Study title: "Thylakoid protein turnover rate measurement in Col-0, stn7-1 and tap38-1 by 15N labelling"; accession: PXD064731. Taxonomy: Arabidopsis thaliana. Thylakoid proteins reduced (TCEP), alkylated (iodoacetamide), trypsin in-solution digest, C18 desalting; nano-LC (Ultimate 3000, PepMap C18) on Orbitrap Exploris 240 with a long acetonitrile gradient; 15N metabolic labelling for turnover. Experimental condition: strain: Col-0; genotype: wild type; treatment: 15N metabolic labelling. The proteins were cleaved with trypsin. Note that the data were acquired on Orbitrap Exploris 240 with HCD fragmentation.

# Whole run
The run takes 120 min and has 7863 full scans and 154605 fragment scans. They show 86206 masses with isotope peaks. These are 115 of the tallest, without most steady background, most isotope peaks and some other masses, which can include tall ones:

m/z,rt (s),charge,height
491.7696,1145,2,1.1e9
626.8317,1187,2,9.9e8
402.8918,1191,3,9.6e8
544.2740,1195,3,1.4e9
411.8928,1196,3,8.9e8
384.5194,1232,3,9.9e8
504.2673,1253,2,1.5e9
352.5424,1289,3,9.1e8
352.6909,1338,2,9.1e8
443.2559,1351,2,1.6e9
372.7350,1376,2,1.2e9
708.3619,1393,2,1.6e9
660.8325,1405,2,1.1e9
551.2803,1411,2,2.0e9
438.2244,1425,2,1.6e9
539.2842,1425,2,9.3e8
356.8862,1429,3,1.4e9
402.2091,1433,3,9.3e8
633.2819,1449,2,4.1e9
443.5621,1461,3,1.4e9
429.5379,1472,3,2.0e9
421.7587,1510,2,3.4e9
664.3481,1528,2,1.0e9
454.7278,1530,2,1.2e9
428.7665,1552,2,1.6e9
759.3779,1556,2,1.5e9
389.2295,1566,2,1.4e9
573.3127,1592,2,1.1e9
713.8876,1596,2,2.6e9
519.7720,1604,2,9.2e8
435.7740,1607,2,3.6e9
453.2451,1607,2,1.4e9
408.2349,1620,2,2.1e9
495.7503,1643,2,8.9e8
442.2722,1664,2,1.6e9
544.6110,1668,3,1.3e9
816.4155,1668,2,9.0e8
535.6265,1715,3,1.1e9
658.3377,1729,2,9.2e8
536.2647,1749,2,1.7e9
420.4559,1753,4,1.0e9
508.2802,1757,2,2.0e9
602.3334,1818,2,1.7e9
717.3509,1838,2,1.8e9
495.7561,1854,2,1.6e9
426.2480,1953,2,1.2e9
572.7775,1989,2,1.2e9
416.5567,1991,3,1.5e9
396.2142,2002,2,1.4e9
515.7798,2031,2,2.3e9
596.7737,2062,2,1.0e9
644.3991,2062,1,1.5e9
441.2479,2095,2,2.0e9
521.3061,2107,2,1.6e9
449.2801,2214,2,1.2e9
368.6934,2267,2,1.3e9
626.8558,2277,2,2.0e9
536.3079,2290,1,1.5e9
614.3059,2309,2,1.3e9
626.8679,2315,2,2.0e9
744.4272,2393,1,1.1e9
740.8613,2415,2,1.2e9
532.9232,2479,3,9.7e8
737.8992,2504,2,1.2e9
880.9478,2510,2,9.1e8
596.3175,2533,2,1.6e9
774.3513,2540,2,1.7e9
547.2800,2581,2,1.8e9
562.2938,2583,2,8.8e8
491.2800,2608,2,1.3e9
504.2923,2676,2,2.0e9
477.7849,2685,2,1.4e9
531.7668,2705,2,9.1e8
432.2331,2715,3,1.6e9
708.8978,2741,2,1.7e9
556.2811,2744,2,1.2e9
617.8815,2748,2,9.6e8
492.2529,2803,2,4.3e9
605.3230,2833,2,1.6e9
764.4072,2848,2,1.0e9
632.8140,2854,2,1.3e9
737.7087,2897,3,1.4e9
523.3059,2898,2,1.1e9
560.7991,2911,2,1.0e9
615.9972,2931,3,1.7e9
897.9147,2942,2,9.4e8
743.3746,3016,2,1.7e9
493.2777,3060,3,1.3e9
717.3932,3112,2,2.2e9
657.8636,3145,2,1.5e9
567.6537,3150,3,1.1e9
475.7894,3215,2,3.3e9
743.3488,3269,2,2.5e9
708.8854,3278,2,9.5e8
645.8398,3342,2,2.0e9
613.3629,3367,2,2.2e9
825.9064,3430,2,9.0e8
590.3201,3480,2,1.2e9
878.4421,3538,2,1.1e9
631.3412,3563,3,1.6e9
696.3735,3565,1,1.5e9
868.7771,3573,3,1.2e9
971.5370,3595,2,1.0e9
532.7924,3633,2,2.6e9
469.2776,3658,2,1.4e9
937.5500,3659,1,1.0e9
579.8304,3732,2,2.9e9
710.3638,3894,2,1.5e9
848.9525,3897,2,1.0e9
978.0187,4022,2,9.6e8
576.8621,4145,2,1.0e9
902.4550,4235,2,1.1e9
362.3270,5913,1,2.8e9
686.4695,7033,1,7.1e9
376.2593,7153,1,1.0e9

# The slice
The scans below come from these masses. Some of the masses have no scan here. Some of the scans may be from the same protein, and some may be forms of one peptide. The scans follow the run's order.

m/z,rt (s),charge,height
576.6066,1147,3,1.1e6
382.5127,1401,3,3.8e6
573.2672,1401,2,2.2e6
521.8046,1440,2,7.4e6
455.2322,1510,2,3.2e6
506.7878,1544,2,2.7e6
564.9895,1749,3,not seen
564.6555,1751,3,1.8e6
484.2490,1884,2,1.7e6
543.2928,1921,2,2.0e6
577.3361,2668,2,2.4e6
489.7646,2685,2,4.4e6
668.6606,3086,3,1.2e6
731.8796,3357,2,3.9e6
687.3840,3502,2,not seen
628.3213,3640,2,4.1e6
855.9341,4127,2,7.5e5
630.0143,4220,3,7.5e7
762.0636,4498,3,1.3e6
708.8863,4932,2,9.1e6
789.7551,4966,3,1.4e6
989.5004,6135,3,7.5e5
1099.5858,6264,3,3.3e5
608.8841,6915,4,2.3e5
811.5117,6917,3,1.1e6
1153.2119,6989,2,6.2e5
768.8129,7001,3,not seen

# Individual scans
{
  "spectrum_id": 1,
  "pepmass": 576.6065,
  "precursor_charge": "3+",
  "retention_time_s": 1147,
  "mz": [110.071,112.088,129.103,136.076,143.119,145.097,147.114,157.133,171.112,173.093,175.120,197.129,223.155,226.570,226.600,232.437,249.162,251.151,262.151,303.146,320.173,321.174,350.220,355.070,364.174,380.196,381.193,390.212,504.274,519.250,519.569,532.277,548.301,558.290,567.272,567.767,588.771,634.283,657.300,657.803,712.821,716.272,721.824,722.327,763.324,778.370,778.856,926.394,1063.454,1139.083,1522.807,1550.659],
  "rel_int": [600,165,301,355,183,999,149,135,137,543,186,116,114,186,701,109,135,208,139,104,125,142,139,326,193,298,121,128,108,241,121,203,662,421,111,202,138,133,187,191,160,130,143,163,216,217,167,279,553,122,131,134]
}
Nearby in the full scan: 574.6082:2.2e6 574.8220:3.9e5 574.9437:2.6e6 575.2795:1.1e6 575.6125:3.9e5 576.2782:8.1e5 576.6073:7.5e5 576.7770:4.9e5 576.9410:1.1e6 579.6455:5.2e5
Fragment annotation:
m/z 175.12: y1+ +R
m/z 390.21: y3+ +NT
m/z 519.25: y4+ +E
m/z 634.28: y5+ +D
m/z 763.32: y6+ +E
m/z 926.39: y7+ +Y
m/z 1063.45: y8+ +H
m/z 588.77: y9++ +I
m/z 657.30: y10++ +H
m/z 721.82: y11++ +E
m/z 778.37: y12++ +I
m/z 173.09: b2+ +TA
m/z 712.82: y11-H2O++
m/z 145.10: a2+
m/z 223.16: internal-HI-CO
m/z 251.15: internal-HI
m/z 380.20: internal-IEH
m/z 110.07: imm H
m/z 112.09: imm R-NH3
m/z 136.08: imm Y
m/z 657.80: y10++ M+1
m/z 722.33: y11++ M+1
Likeliest peptide: TAIEHIHYEDENTR
Probability correct: 99%

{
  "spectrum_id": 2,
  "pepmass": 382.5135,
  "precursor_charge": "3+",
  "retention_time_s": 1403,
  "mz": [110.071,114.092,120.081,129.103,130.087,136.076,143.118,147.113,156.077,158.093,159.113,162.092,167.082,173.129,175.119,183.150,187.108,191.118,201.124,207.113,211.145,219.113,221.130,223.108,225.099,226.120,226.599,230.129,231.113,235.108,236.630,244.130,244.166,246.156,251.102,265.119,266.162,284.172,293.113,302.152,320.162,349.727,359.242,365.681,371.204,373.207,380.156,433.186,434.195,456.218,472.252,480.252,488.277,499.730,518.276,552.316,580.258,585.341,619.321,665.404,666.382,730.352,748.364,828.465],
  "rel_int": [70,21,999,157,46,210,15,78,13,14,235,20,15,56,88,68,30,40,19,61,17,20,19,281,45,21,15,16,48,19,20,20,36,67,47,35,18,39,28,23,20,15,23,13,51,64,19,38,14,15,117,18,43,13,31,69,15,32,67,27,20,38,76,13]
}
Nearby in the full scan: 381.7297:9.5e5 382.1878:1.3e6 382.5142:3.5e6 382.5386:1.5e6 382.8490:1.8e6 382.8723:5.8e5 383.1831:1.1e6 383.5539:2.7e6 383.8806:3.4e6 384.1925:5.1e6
Fragment annotation:
m/z 147.11: y1+ +K
m/z 284.17: y2+ +H
m/z 371.20: y3+ +S
m/z 518.28: y4+ +F
m/z 619.32: y5+ +T
m/z 748.36: y6+ +E
m/z 456.22: y7++ +Y
m/z 499.73: y8++ +S
m/z 235.11: b2+ +FS
m/z 129.10: y1-H2O+
m/z 130.09: y1-NH3+
m/z 266.16: y2-H2O+
m/z 730.35: y6-H2O+
m/z 365.68: y6-H2O++
m/z 207.11: a2+
m/z 223.11: internal-SY-CO
m/z 225.10: internal-SH
m/z 251.10: internal-SY
m/z 265.12: internal-YE-CO
m/z 293.11: internal-YE
m/z 110.07: imm H
m/z 120.08: imm F
m/z 136.08: imm Y
Likeliest peptide: FSYETFSHK
Probability correct: 99%

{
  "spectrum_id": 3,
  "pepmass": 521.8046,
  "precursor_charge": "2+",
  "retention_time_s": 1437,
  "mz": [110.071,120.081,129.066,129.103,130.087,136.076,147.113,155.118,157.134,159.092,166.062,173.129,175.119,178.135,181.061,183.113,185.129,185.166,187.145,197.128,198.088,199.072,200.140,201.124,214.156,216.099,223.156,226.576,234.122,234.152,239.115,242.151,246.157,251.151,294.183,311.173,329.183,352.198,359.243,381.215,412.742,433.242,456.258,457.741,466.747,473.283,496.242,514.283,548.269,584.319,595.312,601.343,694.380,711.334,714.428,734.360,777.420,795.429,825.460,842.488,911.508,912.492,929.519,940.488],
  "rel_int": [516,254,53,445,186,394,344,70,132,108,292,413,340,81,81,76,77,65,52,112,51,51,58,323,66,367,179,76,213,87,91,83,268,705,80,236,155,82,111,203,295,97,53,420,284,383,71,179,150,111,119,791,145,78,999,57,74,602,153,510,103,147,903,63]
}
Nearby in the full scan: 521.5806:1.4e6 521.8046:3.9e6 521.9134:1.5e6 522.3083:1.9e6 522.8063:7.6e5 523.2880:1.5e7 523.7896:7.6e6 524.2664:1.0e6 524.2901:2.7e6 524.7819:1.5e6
Fragment annotation:
m/z 175.12: y1+ +R
m/z 246.16: y2+ +A
m/z 359.24: y3+ +I
m/z 473.28: y4+ +N
m/z 601.34: y5+ +Q
m/z 714.43: y6+ +L
m/z 842.49: y7+ +Q
m/z 929.52: y8+ +S
m/z 201.12: b2+ +IS
m/z 329.18: b3+ +Q
m/z 456.26: y4-NH3+
m/z 584.32: y5-NH3+
m/z 825.46: y7-NH3+
m/z 911.51: y8-H2O+
m/z 912.49: y8-NH3+
m/z 183.11: b2-H2O+
m/z 311.17: b3-H2O+
m/z 173.13: a2+
m/z 157.13: internal-IA-CO
m/z 185.13: internal-IA
m/z 198.09: internal-SQ-H2O
m/z 214.16: internal-QL-CO
m/z 216.10: internal-SQ
m/z 242.15: internal-QL
Likeliest peptide: ISQLQNIAR
Probability correct: 99%

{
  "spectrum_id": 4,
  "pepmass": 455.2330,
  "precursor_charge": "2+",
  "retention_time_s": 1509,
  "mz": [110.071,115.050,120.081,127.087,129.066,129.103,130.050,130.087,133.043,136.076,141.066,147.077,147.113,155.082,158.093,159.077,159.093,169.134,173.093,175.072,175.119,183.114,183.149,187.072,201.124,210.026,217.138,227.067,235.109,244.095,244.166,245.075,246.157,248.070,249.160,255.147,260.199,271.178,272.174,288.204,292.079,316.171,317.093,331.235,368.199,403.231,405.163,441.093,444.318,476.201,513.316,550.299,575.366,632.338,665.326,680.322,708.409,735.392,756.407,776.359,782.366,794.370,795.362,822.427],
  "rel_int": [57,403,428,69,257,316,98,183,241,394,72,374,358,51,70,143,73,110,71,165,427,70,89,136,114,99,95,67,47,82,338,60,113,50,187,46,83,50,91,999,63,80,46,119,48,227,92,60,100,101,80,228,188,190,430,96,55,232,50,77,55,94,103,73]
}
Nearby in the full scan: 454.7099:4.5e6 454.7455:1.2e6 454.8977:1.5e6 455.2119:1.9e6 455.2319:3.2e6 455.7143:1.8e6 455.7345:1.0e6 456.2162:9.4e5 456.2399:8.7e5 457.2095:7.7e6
Fragment annotation:
m/z 147.11: y1+ +K
m/z 260.20: y2+ +I
m/z 331.24: y3+ +A
m/z 444.32: y4+ +L
m/z 575.37: y5+ +M
m/z 735.39: y6+ +C[Carbamidomethyl]
m/z 368.20: y6++
m/z 822.43: y7+ +S
m/z 175.07: b2+ +SS
m/z 129.10: y1-H2O+
m/z 130.09: y1-NH3+
m/z 317.09: b3-H2O+
m/z 147.08: a2+
m/z 133.04: imm C(cam)
Likeliest peptide: SSC[Carbamidomethyl]MLAIK
Probability correct: 99%

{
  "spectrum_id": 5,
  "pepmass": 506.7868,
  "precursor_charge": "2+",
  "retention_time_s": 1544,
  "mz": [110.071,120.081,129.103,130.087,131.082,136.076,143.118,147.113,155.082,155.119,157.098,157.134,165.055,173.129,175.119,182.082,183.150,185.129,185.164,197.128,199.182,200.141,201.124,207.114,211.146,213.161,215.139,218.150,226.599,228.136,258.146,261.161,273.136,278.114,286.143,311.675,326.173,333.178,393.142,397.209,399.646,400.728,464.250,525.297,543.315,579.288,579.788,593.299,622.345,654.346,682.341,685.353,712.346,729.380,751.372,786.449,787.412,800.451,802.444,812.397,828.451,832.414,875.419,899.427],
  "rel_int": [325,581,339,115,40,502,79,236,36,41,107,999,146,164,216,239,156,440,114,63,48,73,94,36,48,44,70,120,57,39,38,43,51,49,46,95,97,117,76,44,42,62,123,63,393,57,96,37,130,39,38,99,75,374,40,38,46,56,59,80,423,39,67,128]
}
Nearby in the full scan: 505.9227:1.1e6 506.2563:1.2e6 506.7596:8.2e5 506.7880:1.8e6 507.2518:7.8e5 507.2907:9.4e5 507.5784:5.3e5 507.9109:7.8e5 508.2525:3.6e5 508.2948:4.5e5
Fragment annotation:
m/z 147.11: y1+ +K
m/z 218.15: y2+ +A
m/z 333.18: y3+ +D
m/z 543.32: y5+ +PI
m/z 729.38: y7+ +GE
m/z 828.45: y8+ +V
m/z 185.13: b2+ +AI
m/z 129.10: y1-H2O+
m/z 130.09: y1-NH3+
m/z 200.14: y2-H2O+
m/z 201.12: y2-NH3+
m/z 654.35: y6-H2O+
m/z 712.35: y7-NH3+
m/z 157.13: a2+
m/z 286.14: internal-VGE
m/z 326.17: internal-PID
m/z 397.21: internal-GEPI
Likeliest peptide: AIVGEPIDAK
Probability correct: 99%

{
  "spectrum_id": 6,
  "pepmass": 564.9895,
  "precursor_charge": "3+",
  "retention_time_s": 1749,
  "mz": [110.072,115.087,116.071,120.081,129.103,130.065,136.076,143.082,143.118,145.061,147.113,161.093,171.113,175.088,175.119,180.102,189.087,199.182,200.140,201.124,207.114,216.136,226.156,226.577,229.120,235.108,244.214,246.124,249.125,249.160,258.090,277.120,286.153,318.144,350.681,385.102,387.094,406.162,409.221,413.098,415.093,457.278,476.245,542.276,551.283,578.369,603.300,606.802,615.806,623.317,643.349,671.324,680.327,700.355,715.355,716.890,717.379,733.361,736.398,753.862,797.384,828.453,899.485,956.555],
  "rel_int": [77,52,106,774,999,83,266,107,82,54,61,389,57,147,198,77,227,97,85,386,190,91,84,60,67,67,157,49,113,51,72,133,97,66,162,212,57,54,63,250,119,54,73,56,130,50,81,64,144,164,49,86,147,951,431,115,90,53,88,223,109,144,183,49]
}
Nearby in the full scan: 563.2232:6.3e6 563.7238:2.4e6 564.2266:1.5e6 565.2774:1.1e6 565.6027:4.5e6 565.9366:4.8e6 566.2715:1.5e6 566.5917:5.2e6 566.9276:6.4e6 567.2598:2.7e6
Fragment annotation:
m/z 147.11: y1+ +K
m/z 476.25: y4+ +TNN
m/z 623.32: y5+ +F
m/z 736.40: y6+ +L
m/z 216.14: b2+ +SK
m/z 956.56: b9+
m/z 129.10: y1-H2O+
m/z 120.08: imm F
m/z 136.08: imm Y
Likeliest peptide: SKPKPLAAYLFTNNK selected as M+1
Probability correct: 70%

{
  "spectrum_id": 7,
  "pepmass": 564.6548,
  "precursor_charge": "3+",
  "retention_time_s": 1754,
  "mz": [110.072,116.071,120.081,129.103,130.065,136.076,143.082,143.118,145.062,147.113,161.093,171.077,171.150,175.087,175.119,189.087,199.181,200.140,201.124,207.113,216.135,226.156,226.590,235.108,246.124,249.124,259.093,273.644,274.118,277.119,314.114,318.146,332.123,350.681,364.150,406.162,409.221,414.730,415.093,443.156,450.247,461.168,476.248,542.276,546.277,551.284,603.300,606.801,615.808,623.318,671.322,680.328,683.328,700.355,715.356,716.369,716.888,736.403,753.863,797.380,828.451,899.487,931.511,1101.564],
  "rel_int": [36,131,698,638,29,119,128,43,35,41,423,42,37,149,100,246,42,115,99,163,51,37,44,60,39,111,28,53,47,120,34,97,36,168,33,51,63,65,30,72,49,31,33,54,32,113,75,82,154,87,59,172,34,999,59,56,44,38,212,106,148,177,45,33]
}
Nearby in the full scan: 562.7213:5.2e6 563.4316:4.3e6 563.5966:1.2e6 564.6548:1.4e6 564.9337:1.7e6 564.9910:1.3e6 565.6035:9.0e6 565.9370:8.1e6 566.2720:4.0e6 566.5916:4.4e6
Fragment annotation:
m/z 147.11: y1+ +K
m/z 476.25: y4+ +TNN
m/z 623.32: y5+ +F
m/z 736.40: y6+ +L
m/z 216.14: b2+ +SK
m/z 129.10: y1-H2O+
m/z 120.08: imm F
m/z 136.08: imm Y
Likeliest peptide: SKPKPLAAYLFTNNK
Probability correct: 70%

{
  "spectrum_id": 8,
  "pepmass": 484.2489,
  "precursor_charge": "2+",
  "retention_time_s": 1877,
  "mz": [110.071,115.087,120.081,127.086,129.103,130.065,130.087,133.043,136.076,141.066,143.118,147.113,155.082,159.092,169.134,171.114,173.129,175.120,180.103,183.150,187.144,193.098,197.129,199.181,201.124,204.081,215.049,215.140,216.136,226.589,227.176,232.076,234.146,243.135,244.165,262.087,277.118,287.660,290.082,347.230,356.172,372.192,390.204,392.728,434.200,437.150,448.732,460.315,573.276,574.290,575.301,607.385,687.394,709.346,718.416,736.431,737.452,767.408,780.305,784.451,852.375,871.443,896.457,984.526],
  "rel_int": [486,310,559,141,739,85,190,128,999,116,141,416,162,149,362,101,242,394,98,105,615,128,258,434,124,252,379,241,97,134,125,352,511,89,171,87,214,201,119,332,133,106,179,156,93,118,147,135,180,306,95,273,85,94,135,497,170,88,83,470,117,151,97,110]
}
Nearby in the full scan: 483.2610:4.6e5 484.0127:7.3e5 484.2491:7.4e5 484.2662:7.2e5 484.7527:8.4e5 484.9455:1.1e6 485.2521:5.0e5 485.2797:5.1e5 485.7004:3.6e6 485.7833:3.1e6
Fragment annotation:
m/z 147.11: y1+ +K
m/z 234.15: y2+ +S
m/z 347.23: y3+ +L
m/z 460.32: y4+ +L
m/z 607.39: y5+ +F
m/z 736.43: y6+ +E
m/z 896.46: y7+ +C[Carbamidomethyl]
m/z 448.73: y7++
m/z 232.08: b2+ +AC[Carbamidomethyl]
m/z 129.10: y1-H2O+
m/z 130.09: y1-NH3+
m/z 216.14: y2-H2O+
m/z 718.42: y6-H2O+
m/z 204.08: a2+
m/z 372.19: internal-EFL-H2O
m/z 390.20: internal-EFL
m/z 437.15: internal-C[Carbamidomethyl]EF
m/z 120.08: imm F
m/z 133.04: imm C(cam)
Likeliest peptide: AC[Carbamidomethyl]EFLLSK
Probability correct: 99%

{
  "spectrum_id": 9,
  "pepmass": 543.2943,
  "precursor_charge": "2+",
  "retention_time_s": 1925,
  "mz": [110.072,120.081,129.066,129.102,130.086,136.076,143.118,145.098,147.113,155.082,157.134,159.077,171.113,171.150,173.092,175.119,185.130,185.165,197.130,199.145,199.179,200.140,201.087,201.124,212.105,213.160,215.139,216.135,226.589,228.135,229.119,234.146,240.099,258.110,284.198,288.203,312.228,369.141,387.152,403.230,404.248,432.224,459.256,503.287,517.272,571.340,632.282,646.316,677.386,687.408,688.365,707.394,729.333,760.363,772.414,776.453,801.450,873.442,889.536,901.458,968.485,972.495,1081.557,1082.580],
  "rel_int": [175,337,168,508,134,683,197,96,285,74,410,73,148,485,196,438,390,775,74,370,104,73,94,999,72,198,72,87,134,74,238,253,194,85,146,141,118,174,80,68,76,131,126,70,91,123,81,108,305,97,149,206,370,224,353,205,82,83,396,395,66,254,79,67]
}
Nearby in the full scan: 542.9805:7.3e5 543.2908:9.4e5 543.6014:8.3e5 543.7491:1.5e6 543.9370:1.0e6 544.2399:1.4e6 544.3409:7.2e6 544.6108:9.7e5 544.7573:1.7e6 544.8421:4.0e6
Fragment annotation:
m/z 175.12: y1+ +R
m/z 288.20: y2+ +L
m/z 571.34: y4+ +PW
m/z 772.41: y7+ +GGS
m/z 901.46: y8+ +E
m/z 972.50: y9+ +A
m/z 185.13: b2+ +IA
m/z 157.13: a2+
Likeliest peptide: IAEGGSPWLR
Probability correct: 99%
Likely also present: GILLTGAPGTGK/2 at m/z 542.82, with y1+ 147.11, b2+ 171.11, b3+ 284.20, y5+ 459.26, y8+ 688.37, y9+ 801.45

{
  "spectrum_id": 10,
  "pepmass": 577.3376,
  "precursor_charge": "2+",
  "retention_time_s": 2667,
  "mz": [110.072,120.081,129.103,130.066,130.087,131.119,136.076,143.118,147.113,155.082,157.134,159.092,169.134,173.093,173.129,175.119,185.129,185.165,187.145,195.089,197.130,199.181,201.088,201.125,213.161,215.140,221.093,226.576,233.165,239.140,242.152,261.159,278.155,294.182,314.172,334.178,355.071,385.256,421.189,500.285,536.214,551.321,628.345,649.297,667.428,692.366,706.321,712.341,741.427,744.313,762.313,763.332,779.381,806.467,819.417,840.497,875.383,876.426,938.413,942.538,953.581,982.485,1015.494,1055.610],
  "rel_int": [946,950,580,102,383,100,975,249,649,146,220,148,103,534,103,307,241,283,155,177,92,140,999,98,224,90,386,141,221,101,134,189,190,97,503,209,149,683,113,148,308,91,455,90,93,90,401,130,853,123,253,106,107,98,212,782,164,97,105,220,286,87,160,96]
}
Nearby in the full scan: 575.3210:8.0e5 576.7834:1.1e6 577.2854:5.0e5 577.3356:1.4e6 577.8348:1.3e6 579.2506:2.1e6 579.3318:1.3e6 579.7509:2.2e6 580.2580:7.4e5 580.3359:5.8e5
Fragment annotation:
m/z 175.12: y1+ +R
m/z 385.26: y3+ +PL
m/z 500.29: y4+ +D
m/z 628.35: y5+ +Q
m/z 741.43: y6+ +L
m/z 840.50: y7+ +V
m/z 953.58: y8+ +I
m/z 201.09: b2+ +AE
m/z 314.17: b3+ +I
m/z 173.09: a2+
Likeliest peptide: AEIVLQDPLR
Probability correct: 99%

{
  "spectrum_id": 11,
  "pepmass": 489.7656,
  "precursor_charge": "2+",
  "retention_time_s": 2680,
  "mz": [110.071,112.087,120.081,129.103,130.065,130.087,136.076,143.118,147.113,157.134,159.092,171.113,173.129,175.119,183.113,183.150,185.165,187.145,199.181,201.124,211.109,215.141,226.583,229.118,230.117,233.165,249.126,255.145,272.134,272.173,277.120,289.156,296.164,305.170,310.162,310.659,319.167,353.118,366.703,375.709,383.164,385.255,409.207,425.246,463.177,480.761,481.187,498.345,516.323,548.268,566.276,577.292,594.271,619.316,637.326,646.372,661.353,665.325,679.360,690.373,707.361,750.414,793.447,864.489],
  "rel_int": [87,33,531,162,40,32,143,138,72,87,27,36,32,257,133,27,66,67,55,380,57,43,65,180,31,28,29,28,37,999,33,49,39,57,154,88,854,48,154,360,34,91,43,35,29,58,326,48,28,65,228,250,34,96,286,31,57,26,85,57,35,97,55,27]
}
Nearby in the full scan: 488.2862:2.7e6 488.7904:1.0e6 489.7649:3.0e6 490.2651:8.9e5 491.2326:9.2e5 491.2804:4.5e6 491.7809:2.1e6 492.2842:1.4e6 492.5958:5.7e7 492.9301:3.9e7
Fragment annotation:
m/z 175.12: y1+ +R
m/z 272.17: y2+ +P
m/z 385.26: y3+ +I
m/z 498.35: y4+ +I
m/z 637.33: y5+ +D[Cation:Al]
m/z 319.17: y5++
m/z 750.41: y6+ +I
m/z 375.71: y6++
m/z 425.25: y7++ +V
m/z 229.12: b2+ +EV
m/z 481.19: b4+ +ID[Cation:Al]
m/z 594.27: b5+ +I
m/z 707.36: b6+ +I
m/z 255.15: y2-NH3+
m/z 619.32: y5-H2O+
m/z 310.16: y5-H2O++
m/z 310.66: y5-NH3++
m/z 366.70: y6-H2O++
m/z 211.11: b2-H2O+
m/z 463.18: b4-H2O+
m/z 201.12: a2+
m/z 566.28: a5+
m/z 679.36: a6+
m/z 480.76: p-H2O++
m/z 112.09: imm R-NH3
Likeliest peptide: EVIDIIPR and an aluminium ion in place of three protons (+23.958 Da), position not fixed by the fragments
Probability correct: 90%

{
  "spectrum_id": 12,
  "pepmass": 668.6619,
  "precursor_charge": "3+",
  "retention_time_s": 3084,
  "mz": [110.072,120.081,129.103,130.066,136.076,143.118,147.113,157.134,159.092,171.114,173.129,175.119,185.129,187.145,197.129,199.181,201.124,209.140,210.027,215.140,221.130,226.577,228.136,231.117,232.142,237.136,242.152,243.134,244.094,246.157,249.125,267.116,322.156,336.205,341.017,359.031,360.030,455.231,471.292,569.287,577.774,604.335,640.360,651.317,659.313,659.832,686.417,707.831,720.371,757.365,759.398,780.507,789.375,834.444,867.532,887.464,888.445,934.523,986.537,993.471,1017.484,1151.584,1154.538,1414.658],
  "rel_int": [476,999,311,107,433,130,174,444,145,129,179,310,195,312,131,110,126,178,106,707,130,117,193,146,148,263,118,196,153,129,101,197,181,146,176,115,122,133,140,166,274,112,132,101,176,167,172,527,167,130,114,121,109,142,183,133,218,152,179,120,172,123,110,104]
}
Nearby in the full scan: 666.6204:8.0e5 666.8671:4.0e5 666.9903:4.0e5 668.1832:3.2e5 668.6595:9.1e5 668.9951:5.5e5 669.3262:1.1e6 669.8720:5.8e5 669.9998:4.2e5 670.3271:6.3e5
Fragment annotation:
m/z 175.12: y1+ +R
m/z 246.16: y2+ +A
m/z 789.38: y6+
m/z 888.45: y7+ +V
m/z 1017.48: y8+ +E
m/z 1154.54: y9+ +H
m/z 577.77: y9++
m/z 659.31: y10++ +Y
m/z 1414.66: y11+ +P
m/z 707.83: y11++
m/z 757.37: y12++ +V
m/z 243.13: b2+ +EL
m/z 215.14: a2+
m/z 173.13: internal-TV-CO
m/z 197.13: internal-VP
m/z 201.12: internal-TV
m/z 221.13: internal-FT-CO
m/z 244.09: internal-NE
m/z 249.13: internal-FT
m/z 110.07: imm H
m/z 120.08: imm F
m/z 136.08: imm Y
m/z 159.09: imm W
Likeliest peptide: ELFTVPYHEVNWNEAR
Probability correct: 99%

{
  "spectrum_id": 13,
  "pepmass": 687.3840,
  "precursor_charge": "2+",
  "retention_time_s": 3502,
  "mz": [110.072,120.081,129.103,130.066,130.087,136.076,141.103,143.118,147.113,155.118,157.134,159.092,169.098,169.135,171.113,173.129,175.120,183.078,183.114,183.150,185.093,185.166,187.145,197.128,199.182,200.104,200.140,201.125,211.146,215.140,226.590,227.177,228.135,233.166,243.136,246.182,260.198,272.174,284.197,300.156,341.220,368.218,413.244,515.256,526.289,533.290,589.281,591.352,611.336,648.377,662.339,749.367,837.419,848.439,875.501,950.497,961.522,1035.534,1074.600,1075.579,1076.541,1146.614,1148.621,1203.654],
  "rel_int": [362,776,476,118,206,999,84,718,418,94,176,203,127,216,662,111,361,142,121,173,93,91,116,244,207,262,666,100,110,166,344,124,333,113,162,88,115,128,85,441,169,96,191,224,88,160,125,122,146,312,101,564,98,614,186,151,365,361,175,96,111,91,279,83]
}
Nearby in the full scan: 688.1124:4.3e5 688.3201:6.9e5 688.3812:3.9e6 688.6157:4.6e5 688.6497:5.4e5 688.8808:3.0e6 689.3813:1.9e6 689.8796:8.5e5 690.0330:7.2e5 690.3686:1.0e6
Fragment annotation:
m/z 147.11: y1+ +K
m/z 260.20: y2+ +I
m/z 533.29: y5+ +GES
m/z 662.34: y6+ +E
m/z 749.37: y7+ +S
m/z 848.44: y8+ +V
m/z 961.52: y9+ +L
m/z 1074.60: y10+ +L
m/z 1203.65: y11+ +E
m/z 171.11: b2+ +GL
m/z 300.16: b3+ +E
m/z 413.24: b4+ +L
m/z 129.10: y1-H2O+
m/z 130.09: y1-NH3+
m/z 143.12: a2+
Likeliest peptide: GLELLVSEGESIK
Probability correct: 99%
Likely also present: NLLC[Carbamidomethyl]NLGPSFIK/2 at m/z 688.38, with b2+ 228.14, b3+ 341.22, y5+ 591.35, y6+ 648.38, y8+ 875.50, y9+ 1035.53, y10+ 1148.62

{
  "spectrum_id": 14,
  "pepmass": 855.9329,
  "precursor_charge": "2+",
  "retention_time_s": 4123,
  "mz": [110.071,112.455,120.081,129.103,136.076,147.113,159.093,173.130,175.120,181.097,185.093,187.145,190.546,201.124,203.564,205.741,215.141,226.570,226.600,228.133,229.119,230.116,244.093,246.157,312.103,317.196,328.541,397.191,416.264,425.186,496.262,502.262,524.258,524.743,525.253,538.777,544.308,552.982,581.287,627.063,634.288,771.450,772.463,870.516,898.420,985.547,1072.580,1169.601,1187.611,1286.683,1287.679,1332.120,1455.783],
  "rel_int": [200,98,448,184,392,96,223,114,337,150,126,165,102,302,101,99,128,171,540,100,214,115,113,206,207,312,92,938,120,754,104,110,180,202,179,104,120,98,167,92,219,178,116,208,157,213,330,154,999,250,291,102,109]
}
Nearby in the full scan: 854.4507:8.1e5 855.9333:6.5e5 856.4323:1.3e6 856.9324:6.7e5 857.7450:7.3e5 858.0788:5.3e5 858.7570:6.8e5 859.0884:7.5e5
Fragment annotation:
m/z 175.12: y1+ +R
m/z 246.16: y2+ +A
m/z 317.20: y3+ +A
m/z 416.26: y4+ +V
m/z 771.45: y7+ +NLQ
m/z 870.52: y8+ +V
m/z 985.55: y9+ +D
m/z 1072.58: y10+ +S
m/z 1187.61: y11+ +D
m/z 1286.68: y12+ +V
m/z 312.10: b3+ +C[Pyro-carbamidomethyl]PA
m/z 425.19: b4+ +L
m/z 524.26: b5+ +V
m/z 1169.60: y11-H2O+
m/z 397.19: a4+
m/z 496.26: a5+
m/z 1287.68: y12+ M+1
Likeliest peptide: C[Pyro-carbamidomethyl]PALVDSDVNLQVAAR
Probability correct: 70%

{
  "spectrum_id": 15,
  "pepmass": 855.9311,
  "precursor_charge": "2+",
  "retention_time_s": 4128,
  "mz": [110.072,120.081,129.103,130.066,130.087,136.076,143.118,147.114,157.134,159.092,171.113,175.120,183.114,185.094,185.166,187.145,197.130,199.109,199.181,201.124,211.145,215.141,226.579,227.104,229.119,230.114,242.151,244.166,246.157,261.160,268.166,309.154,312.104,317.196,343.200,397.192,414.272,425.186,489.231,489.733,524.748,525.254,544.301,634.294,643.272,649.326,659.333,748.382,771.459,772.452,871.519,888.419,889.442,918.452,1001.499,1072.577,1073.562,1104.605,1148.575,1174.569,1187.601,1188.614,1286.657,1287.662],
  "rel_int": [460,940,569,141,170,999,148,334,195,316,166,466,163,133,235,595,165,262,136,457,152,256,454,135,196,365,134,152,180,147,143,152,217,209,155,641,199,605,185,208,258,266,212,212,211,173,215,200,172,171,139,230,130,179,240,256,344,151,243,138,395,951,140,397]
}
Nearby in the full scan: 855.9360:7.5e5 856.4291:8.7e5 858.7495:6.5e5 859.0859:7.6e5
Fragment annotation:
m/z 175.12: y1+ +R
m/z 246.16: y2+ +A
m/z 317.20: y3+ +A
m/z 771.46: y7+
m/z 1072.58: y10+ +SDV
m/z 1187.60: y11+ +D
m/z 1286.66: y12+ +V
m/z 312.10: b3+ +C[Pyro-carbamidomethyl]PA
m/z 425.19: b4+ +L
m/z 397.19: a4+
Likeliest peptide: C[Pyro-carbamidomethyl]PALVDSDVNLQVAAR
Probability correct: 40%

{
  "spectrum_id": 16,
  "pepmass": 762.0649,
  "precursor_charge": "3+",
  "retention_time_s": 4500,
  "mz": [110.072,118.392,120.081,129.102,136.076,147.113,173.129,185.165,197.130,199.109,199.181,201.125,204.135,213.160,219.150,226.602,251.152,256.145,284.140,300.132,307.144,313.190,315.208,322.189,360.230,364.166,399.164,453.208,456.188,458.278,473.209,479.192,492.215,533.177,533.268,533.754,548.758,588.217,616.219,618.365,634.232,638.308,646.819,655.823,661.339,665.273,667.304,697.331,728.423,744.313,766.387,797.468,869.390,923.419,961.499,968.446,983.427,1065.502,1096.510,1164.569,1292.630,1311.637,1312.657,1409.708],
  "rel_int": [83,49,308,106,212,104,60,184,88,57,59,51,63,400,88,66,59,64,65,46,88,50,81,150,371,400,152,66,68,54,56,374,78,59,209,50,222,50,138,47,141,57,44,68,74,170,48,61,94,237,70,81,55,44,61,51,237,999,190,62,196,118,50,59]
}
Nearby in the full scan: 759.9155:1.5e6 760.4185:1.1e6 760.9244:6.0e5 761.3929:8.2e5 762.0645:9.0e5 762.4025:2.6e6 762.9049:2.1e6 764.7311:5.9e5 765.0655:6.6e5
Fragment annotation: none
Likeliest peptide: no peptide assigned

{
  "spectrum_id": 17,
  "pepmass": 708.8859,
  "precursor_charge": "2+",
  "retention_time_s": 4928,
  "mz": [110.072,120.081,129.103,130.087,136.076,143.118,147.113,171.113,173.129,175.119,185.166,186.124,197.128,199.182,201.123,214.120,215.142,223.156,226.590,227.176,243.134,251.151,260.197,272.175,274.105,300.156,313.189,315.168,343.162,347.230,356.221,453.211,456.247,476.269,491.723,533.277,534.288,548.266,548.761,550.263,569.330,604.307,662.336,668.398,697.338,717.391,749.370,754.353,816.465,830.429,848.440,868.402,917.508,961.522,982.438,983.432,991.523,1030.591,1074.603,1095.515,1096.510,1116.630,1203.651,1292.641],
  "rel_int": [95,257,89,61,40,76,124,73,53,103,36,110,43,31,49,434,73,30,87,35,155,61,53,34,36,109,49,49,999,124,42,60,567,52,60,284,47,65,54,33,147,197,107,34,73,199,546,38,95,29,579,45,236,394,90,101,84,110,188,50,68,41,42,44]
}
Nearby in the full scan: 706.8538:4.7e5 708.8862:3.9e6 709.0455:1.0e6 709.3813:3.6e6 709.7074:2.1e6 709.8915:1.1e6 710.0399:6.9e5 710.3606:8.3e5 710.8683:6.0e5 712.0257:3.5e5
Relative to scan 13, the neutral mass is about 43.00 Da heavier. Recurring here: scan 13's y1+, y2+, y6+, y7+, y8+, y9+, y10+ and y11+. Shifted by that mass: that scan's b2+ to 214.12, b3+ to 343.16, b4+ to 456.25.
Fragment annotation:
m/z 147.11: y1+ +K
m/z 260.20: y2+ +I
m/z 347.23: y3+ +S
m/z 476.27: y4+ +E
m/z 662.34: y6+ +EG
m/z 749.37: y7+ +S
m/z 848.44: y8+ +V
m/z 961.52: y9+ +L
m/z 1074.60: y10+ +L
m/z 1203.65: y11+ +E
m/z 214.12: b2+ +[Carbamyl]-GL
m/z 343.16: b3+ +E
m/z 456.25: b4+ +L
m/z 569.33: b5+ +L
m/z 668.40: b6+ +V
m/z 129.10: y1-H2O+
m/z 130.09: y1-NH3+
m/z 830.43: y8-H2O+
m/z 186.12: a2+
m/z 315.17: a3+
m/z 173.13: internal-SI-CO
m/z 199.18: internal-LL-CO
m/z 201.12: internal-SI
m/z 215.14: internal-LE-CO
m/z 227.18: internal-LL
m/z 243.13: internal-LE
m/z 274.11: internal-SEG
m/z 356.22: internal-LEL
Likeliest peptide: [Carbamyl]-GLELLVSEGESIK
Probability correct: 90%

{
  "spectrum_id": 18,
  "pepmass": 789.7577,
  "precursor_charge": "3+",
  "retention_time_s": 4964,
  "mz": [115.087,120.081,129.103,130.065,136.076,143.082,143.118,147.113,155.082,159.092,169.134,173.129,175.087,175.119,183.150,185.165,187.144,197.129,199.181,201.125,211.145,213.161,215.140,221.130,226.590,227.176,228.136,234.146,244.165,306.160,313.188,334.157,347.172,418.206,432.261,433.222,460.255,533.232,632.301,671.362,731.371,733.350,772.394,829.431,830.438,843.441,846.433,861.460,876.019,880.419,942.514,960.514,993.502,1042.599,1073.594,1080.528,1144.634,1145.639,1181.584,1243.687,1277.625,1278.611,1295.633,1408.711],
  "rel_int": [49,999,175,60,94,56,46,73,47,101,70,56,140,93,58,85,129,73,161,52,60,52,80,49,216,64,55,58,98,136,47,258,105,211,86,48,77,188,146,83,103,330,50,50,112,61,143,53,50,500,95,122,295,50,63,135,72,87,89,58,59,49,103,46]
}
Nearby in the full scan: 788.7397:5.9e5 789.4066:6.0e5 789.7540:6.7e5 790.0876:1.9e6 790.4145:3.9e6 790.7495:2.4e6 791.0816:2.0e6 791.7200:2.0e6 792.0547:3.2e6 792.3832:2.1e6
Fragment annotation:
m/z 147.11: y1+ +K
m/z 234.15: y2+ +S
m/z 846.43: y8+
m/z 993.50: y9+ +F
m/z 227.18: b2+ +LI
m/z 129.10: y1-H2O+
m/z 772.39: y7-NH3+
m/z 199.18: a2+
m/z 120.08: imm F
Likeliest peptide: LIDALKTELETFFGQNALESK
Probability correct: 90%
Likely also present: AAFGLGTAATVLNTSLFTVDGGER/3 at m/z 790.08, with b2+ 143.08, y1+ 175.12, b4+ 347.17, y4+ 418.21, b5+ 460.26, y5+ 533.23, y6+ 632.30, y7+ 733.35, y8+ 880.42, b11+ 960.51, y11+ 1181.58, y12+ 1295.63, y13+ 1408.71

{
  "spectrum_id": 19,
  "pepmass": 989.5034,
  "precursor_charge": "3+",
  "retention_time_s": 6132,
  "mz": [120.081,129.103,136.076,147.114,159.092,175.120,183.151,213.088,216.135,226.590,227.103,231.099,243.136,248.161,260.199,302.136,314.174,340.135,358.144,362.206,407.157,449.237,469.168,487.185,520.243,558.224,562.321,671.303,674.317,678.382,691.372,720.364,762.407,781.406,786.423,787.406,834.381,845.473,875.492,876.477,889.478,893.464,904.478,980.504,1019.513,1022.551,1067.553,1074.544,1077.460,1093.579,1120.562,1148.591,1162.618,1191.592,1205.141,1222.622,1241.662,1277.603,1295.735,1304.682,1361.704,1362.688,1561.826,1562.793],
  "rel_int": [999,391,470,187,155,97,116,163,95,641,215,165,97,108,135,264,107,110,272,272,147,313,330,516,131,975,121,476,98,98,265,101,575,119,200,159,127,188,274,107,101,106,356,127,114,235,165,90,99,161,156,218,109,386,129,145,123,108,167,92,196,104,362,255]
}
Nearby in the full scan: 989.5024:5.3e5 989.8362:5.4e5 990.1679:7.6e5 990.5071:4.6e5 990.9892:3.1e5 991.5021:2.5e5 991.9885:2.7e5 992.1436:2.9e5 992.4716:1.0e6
Fragment annotation:
m/z 147.11: y1+ +K
m/z 248.16: y2+ +T
m/z 362.21: y3+ +N
m/z 449.24: y4+ +S
m/z 562.32: y5+ +I
m/z 691.37: y6+ +E
m/z 762.41: y7+ +A
m/z 875.49: y8+ +L
m/z 1022.55: y9+ +F
m/z 1093.58: y10+ +A
m/z 1222.62: y11+ +E
m/z 1561.83: y14+ +PEL
m/z 781.41: y14++
m/z 845.47: y15++ +K
m/z 1148.59: y20++
m/z 1205.14: y21++ +L
m/z 358.14: b3+ +C[Pyro-carbamidomethyl]IT
m/z 487.19: b4+ +E
m/z 558.22: b5+ +A
m/z 671.30: b6+ +L
m/z 834.38: b7+ +Y
m/z 1077.46: b9+ +QD
m/z 129.10: y1-H2O+
m/z 340.14: b3-H2O+
m/z 469.17: b4-H2O+
m/z 213.09: internal-TE-H2O
m/z 216.14: internal-SK
m/z 227.10: internal-PE
m/z 231.10: internal-TE
m/z 243.14: internal-EL
m/z 302.14: internal-TEA
m/z 314.17: internal-EAL
m/z 407.16: internal-YQD
m/z 520.24: internal-LYQD
m/z 120.08: imm F
m/z 136.08: imm Y
Likeliest peptide: C[Pyro-carbamidomethyl]ITEALYQDLSKPELEAFLAEISNTK
Probability correct: 70%

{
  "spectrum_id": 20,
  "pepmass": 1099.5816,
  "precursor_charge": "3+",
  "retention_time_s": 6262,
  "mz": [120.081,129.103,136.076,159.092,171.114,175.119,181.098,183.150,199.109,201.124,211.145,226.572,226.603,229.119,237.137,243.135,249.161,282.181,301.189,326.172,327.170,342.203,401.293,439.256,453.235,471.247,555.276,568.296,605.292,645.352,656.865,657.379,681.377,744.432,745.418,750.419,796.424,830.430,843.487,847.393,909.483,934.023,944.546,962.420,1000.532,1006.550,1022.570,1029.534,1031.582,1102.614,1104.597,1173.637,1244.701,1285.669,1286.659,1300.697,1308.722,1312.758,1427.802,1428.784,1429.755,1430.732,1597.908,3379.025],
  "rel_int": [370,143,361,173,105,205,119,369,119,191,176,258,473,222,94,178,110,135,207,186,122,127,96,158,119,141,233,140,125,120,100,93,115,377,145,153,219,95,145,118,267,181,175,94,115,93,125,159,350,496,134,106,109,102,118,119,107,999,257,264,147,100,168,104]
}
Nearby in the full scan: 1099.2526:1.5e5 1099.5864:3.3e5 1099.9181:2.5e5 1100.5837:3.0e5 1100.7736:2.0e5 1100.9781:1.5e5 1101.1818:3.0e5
Fragment annotation:
m/z 175.12: y1+ +R
m/z 401.29: y3+ +LI
m/z 645.35: y5+ +ED
m/z 744.43: y6+ +V
m/z 843.49: y7+ +V
m/z 944.55: y8+ +T
m/z 1031.58: y9+ +S
m/z 1102.61: y10+ +A
m/z 1312.76: y12+ +PI
m/z 656.87: y12++
m/z 1427.80: y13+ +D
m/z 1597.91: y15+ +GL
m/z 934.02: y18++ +PTA
m/z 229.12: b2+ +EV
m/z 342.20: b3+ +I
m/z 471.25: b4+ +E
m/z 568.30: b5+ +P
m/z 796.42: b7+ +EV
m/z 909.48: b8+ +L
m/z 1022.57: b9+ +L
m/z 453.24: b4-H2O+
m/z 201.12: a2+
m/z 171.11: internal-GL
m/z 181.10: internal-PT-H2O
m/z 183.15: internal-PI-CO
m/z 199.11: internal-PT
m/z 211.15: internal-PI
m/z 243.14: internal-IE
m/z 282.18: internal-PIA
m/z 326.17: internal-PEV
m/z 327.17: internal-PTAG
m/z 439.26: internal-VIEP
m/z 555.28: internal-PTAGLD
m/z 136.08: imm Y
Likeliest peptide: EVIEPEVLLYDEPTAGLDPIASTVVEDLIR selected as M+1
Probability correct: 99%

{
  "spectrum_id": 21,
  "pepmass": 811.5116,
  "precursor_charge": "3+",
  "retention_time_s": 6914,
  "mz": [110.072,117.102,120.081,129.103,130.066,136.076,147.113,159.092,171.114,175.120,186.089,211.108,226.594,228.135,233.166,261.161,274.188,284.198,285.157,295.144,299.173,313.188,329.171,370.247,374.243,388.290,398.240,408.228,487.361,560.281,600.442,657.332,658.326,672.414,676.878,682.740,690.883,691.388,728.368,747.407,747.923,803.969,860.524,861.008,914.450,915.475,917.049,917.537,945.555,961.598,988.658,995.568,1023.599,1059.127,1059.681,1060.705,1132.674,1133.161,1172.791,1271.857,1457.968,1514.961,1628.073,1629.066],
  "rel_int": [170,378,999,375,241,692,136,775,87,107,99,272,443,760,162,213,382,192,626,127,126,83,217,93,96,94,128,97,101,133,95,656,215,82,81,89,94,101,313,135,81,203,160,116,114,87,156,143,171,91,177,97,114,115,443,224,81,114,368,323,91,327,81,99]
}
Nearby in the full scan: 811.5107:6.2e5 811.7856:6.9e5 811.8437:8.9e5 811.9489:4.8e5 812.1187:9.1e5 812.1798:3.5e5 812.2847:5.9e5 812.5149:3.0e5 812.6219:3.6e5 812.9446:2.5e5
Fragment annotation:
m/z 147.11: y1+ +K
m/z 388.29: y3+ +LK
m/z 487.36: y4+ +V
m/z 600.44: y5+ +L
m/z 988.66: y8+ +QIF
m/z 1059.68: y9+ +A
m/z 1172.79: y10+ +L
m/z 1271.86: y11+ +V
m/z 1457.97: y13+ +SV
m/z 1514.96: y14+ +G
m/z 1628.07: y15+ +L
m/z 961.60: y17++ +FF
m/z 228.14: b2+ +VQ
m/z 285.16: b3+ +G
m/z 398.24: b4+ +L
m/z 129.10: y1-H2O+
m/z 211.11: b2-NH3+
m/z 370.25: a4+
m/z 284.20: internal-GLL
m/z 299.17: internal-QGL
m/z 313.19: internal-LAQ
m/z 374.24: internal-LLF
m/z 408.23: internal-LFF
m/z 120.08: imm F
m/z 1629.07: y15+ M+1
Likeliest peptide: VQGLLFFLGSVVLAQIFLVLKK
Probability correct: 99%

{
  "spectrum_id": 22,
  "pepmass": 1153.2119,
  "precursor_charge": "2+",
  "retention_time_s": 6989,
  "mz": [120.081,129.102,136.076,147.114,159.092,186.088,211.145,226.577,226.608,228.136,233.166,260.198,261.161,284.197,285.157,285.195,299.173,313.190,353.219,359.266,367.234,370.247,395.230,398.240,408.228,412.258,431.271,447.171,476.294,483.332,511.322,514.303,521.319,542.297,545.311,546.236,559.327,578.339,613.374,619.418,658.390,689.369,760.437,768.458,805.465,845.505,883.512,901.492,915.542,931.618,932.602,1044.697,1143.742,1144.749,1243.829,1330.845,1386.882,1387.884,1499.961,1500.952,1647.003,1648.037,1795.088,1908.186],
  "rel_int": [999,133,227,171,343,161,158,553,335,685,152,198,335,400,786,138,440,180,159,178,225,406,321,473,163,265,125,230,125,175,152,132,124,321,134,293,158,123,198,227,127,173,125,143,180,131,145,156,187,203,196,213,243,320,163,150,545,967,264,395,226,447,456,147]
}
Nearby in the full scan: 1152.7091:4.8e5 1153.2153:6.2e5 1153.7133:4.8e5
Against scan 21, this peptide measures about 127.10 Da lighter. Shared peaks include scan 21's b2+, b3+, b4+ and y1+. Shifted by that mass: scan 21's y11+ to 1144.75 (y10+ here), y13+ to 1330.85 (y12+ here), y14+ to 1387.88 (y13+ here), y15+ to 1500.95 (y14+ here).
Fragment annotation:
m/z 147.11: y1+ +K
m/z 260.20: y2+ +L
m/z 359.27: y3+ +V
m/z 619.42: y5+ +FL
m/z 932.60: y8+ +AQ[Deamidated]I
m/z 1144.75: y10+ +VL
m/z 1243.83: y11+ +V
m/z 1330.85: y12+ +S
m/z 1387.88: y13+ +G
m/z 1500.95: y14+ +L
m/z 1648.04: y15+ +F
m/z 1795.09: y16+ +F
m/z 1908.19: y17+ +L
m/z 228.14: b2+ +VQ
m/z 285.16: b3+ +G
m/z 398.24: b4+ +L
m/z 511.32: b5+ +L
m/z 658.39: b6+ +F
m/z 805.47: b7+ +F
m/z 129.10: y1-H2O+
m/z 370.25: a4+
m/z 483.33: a5+
m/z 186.09: internal-QG
m/z 233.17: internal-LF-CO
m/z 261.16: internal-LF
m/z 284.20: internal-GLL
m/z 299.17: internal-QGL
m/z 408.23: internal-LFF
m/z 412.26: internal-QGLL
m/z 431.27: internal-GLLF
m/z 521.32: internal-LLFF
m/z 120.08: imm F
Likeliest peptide: VQGLLFFLGSVVLAQ[Deamidated]IFLVLK
Probability correct: 80%
Not ruled out: VQGLLFFLGSVVLAQIFLVLK selected as M+1 (10%)

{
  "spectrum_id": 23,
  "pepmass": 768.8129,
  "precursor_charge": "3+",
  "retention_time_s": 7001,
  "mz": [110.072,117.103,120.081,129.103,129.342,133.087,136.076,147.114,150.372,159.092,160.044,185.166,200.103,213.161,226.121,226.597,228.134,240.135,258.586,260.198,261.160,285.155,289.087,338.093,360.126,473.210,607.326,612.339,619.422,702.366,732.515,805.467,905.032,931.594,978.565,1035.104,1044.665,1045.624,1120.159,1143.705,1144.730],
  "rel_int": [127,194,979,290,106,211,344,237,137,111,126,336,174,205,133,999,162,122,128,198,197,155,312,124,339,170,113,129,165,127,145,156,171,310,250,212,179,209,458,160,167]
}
Against scan 21, the neutral mass is about 128.10 Da lighter. Recurring here: scan 21's b2+, b3+ and y1+. Shifted by that mass: scan 21's y3+ to 260.20 (y2+ here), y9+ to 931.59 (y8+ here).
Fragment annotation:
m/z 147.11: y1+ +K
m/z 260.20: y2+ +L
m/z 619.42: y5+ +FLV
m/z 732.52: y6+ +I
m/z 931.59: y8+ +AQ
m/z 1044.67: y9+ +L
m/z 228.13: b2+ +VQ
m/z 285.16: b3+ +G
m/z 805.47: b7+
m/z 129.10: y1-H2O+
m/z 120.08: imm F
Likeliest peptide: VQGLLFFLGSVVLAQIFLVLK
Probability correct: 90%

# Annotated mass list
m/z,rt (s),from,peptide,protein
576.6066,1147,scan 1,TAIEHIHYEDENTR,CAS1
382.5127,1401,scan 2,FSYETFSHK,ALDH3I1
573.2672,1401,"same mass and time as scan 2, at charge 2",FSYETFSHK,ALDH3I1
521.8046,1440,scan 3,ISQLQNIAR,ALDH3I1
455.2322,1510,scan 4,SSC[Carbamidomethyl]MLAIK,ALDH3I1
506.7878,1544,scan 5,AIVGEPIDAK,CAS1
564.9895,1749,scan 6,SKPKPLAAYLFTNNK selected as M+1 (uncertain),"ALDH3I1, if the peptide is right"
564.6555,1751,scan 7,SKPKPLAAYLFTNNK (uncertain),"ALDH3I1, if the peptide is right"
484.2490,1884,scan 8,AC[Carbamidomethyl]EFLLSK,CAS1
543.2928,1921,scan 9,IAEGGSPWLR,CAS1
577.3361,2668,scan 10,AEIVLQDPLR,petA
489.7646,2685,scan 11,"EVIDIIPR, carrying an aluminium ion in place of three protons (+23.958 Da) at an undetermined site",petA
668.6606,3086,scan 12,ELFTVPYHEVNWNEAR,CAS1
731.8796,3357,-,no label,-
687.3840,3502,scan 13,GLELLVSEGESIK,petA
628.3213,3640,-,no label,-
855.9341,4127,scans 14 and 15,C[Pyro-carbamidomethyl]PALVDSDVNLQVAAR (uncertain),"ALDH3I1, if the peptide is right"
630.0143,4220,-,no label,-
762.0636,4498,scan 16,no label,-
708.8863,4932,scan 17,[Carbamyl]-GLELLVSEGESIK,petA
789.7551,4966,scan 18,LIDALKTELETFFGQNALESK,ALDH3I1
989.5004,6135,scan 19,C[Pyro-carbamidomethyl]ITEALYQDLSKPELEAFLAEISNTK (uncertain),"ALDH3I1, if the peptide is right"
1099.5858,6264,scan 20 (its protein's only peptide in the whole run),EVIEPEVLLYDEPTAGLDPIASTVVEDLIR selected as M+1,TGD3 (rests on one peptide)
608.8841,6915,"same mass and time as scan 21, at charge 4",VQGLLFFLGSVVLAQIFLVLKK,petA
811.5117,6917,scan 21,VQGLLFFLGSVVLAQIFLVLKK,petA
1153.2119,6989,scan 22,VQGLLFFLGSVVLAQ[Deamidated]IFLVLK (uncertain),petA
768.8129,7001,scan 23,VQGLLFFLGSVVLAQIFLVLK,petA

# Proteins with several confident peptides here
- Scans 1, 5, 8, 9 and 12: 5 peptides of Cycloartenol synthase (CAS1, P38605). These scans cover residues 6-15, 287-302, 348-361, 501-510 and 641-648 of its 759 residues.
- Scans 2, 3, 4 and 18: 4 peptides of Aldehyde dehydrogenase family 3 member I1, chloroplastic (ALDH3I1, Q8W033). These scans cover residues 98-106, 140-147, 332-352 and 493-501 of its 550 residues. Scans 6, 7, 14, 15 and 19 may belong here too.
- Scans 10, 11, 13, 17, 21, 22 and 23: 5 peptides of Cytochrome f (petA, P56771). These scans cover residues 237-257 and 276-307 of its 320 residues.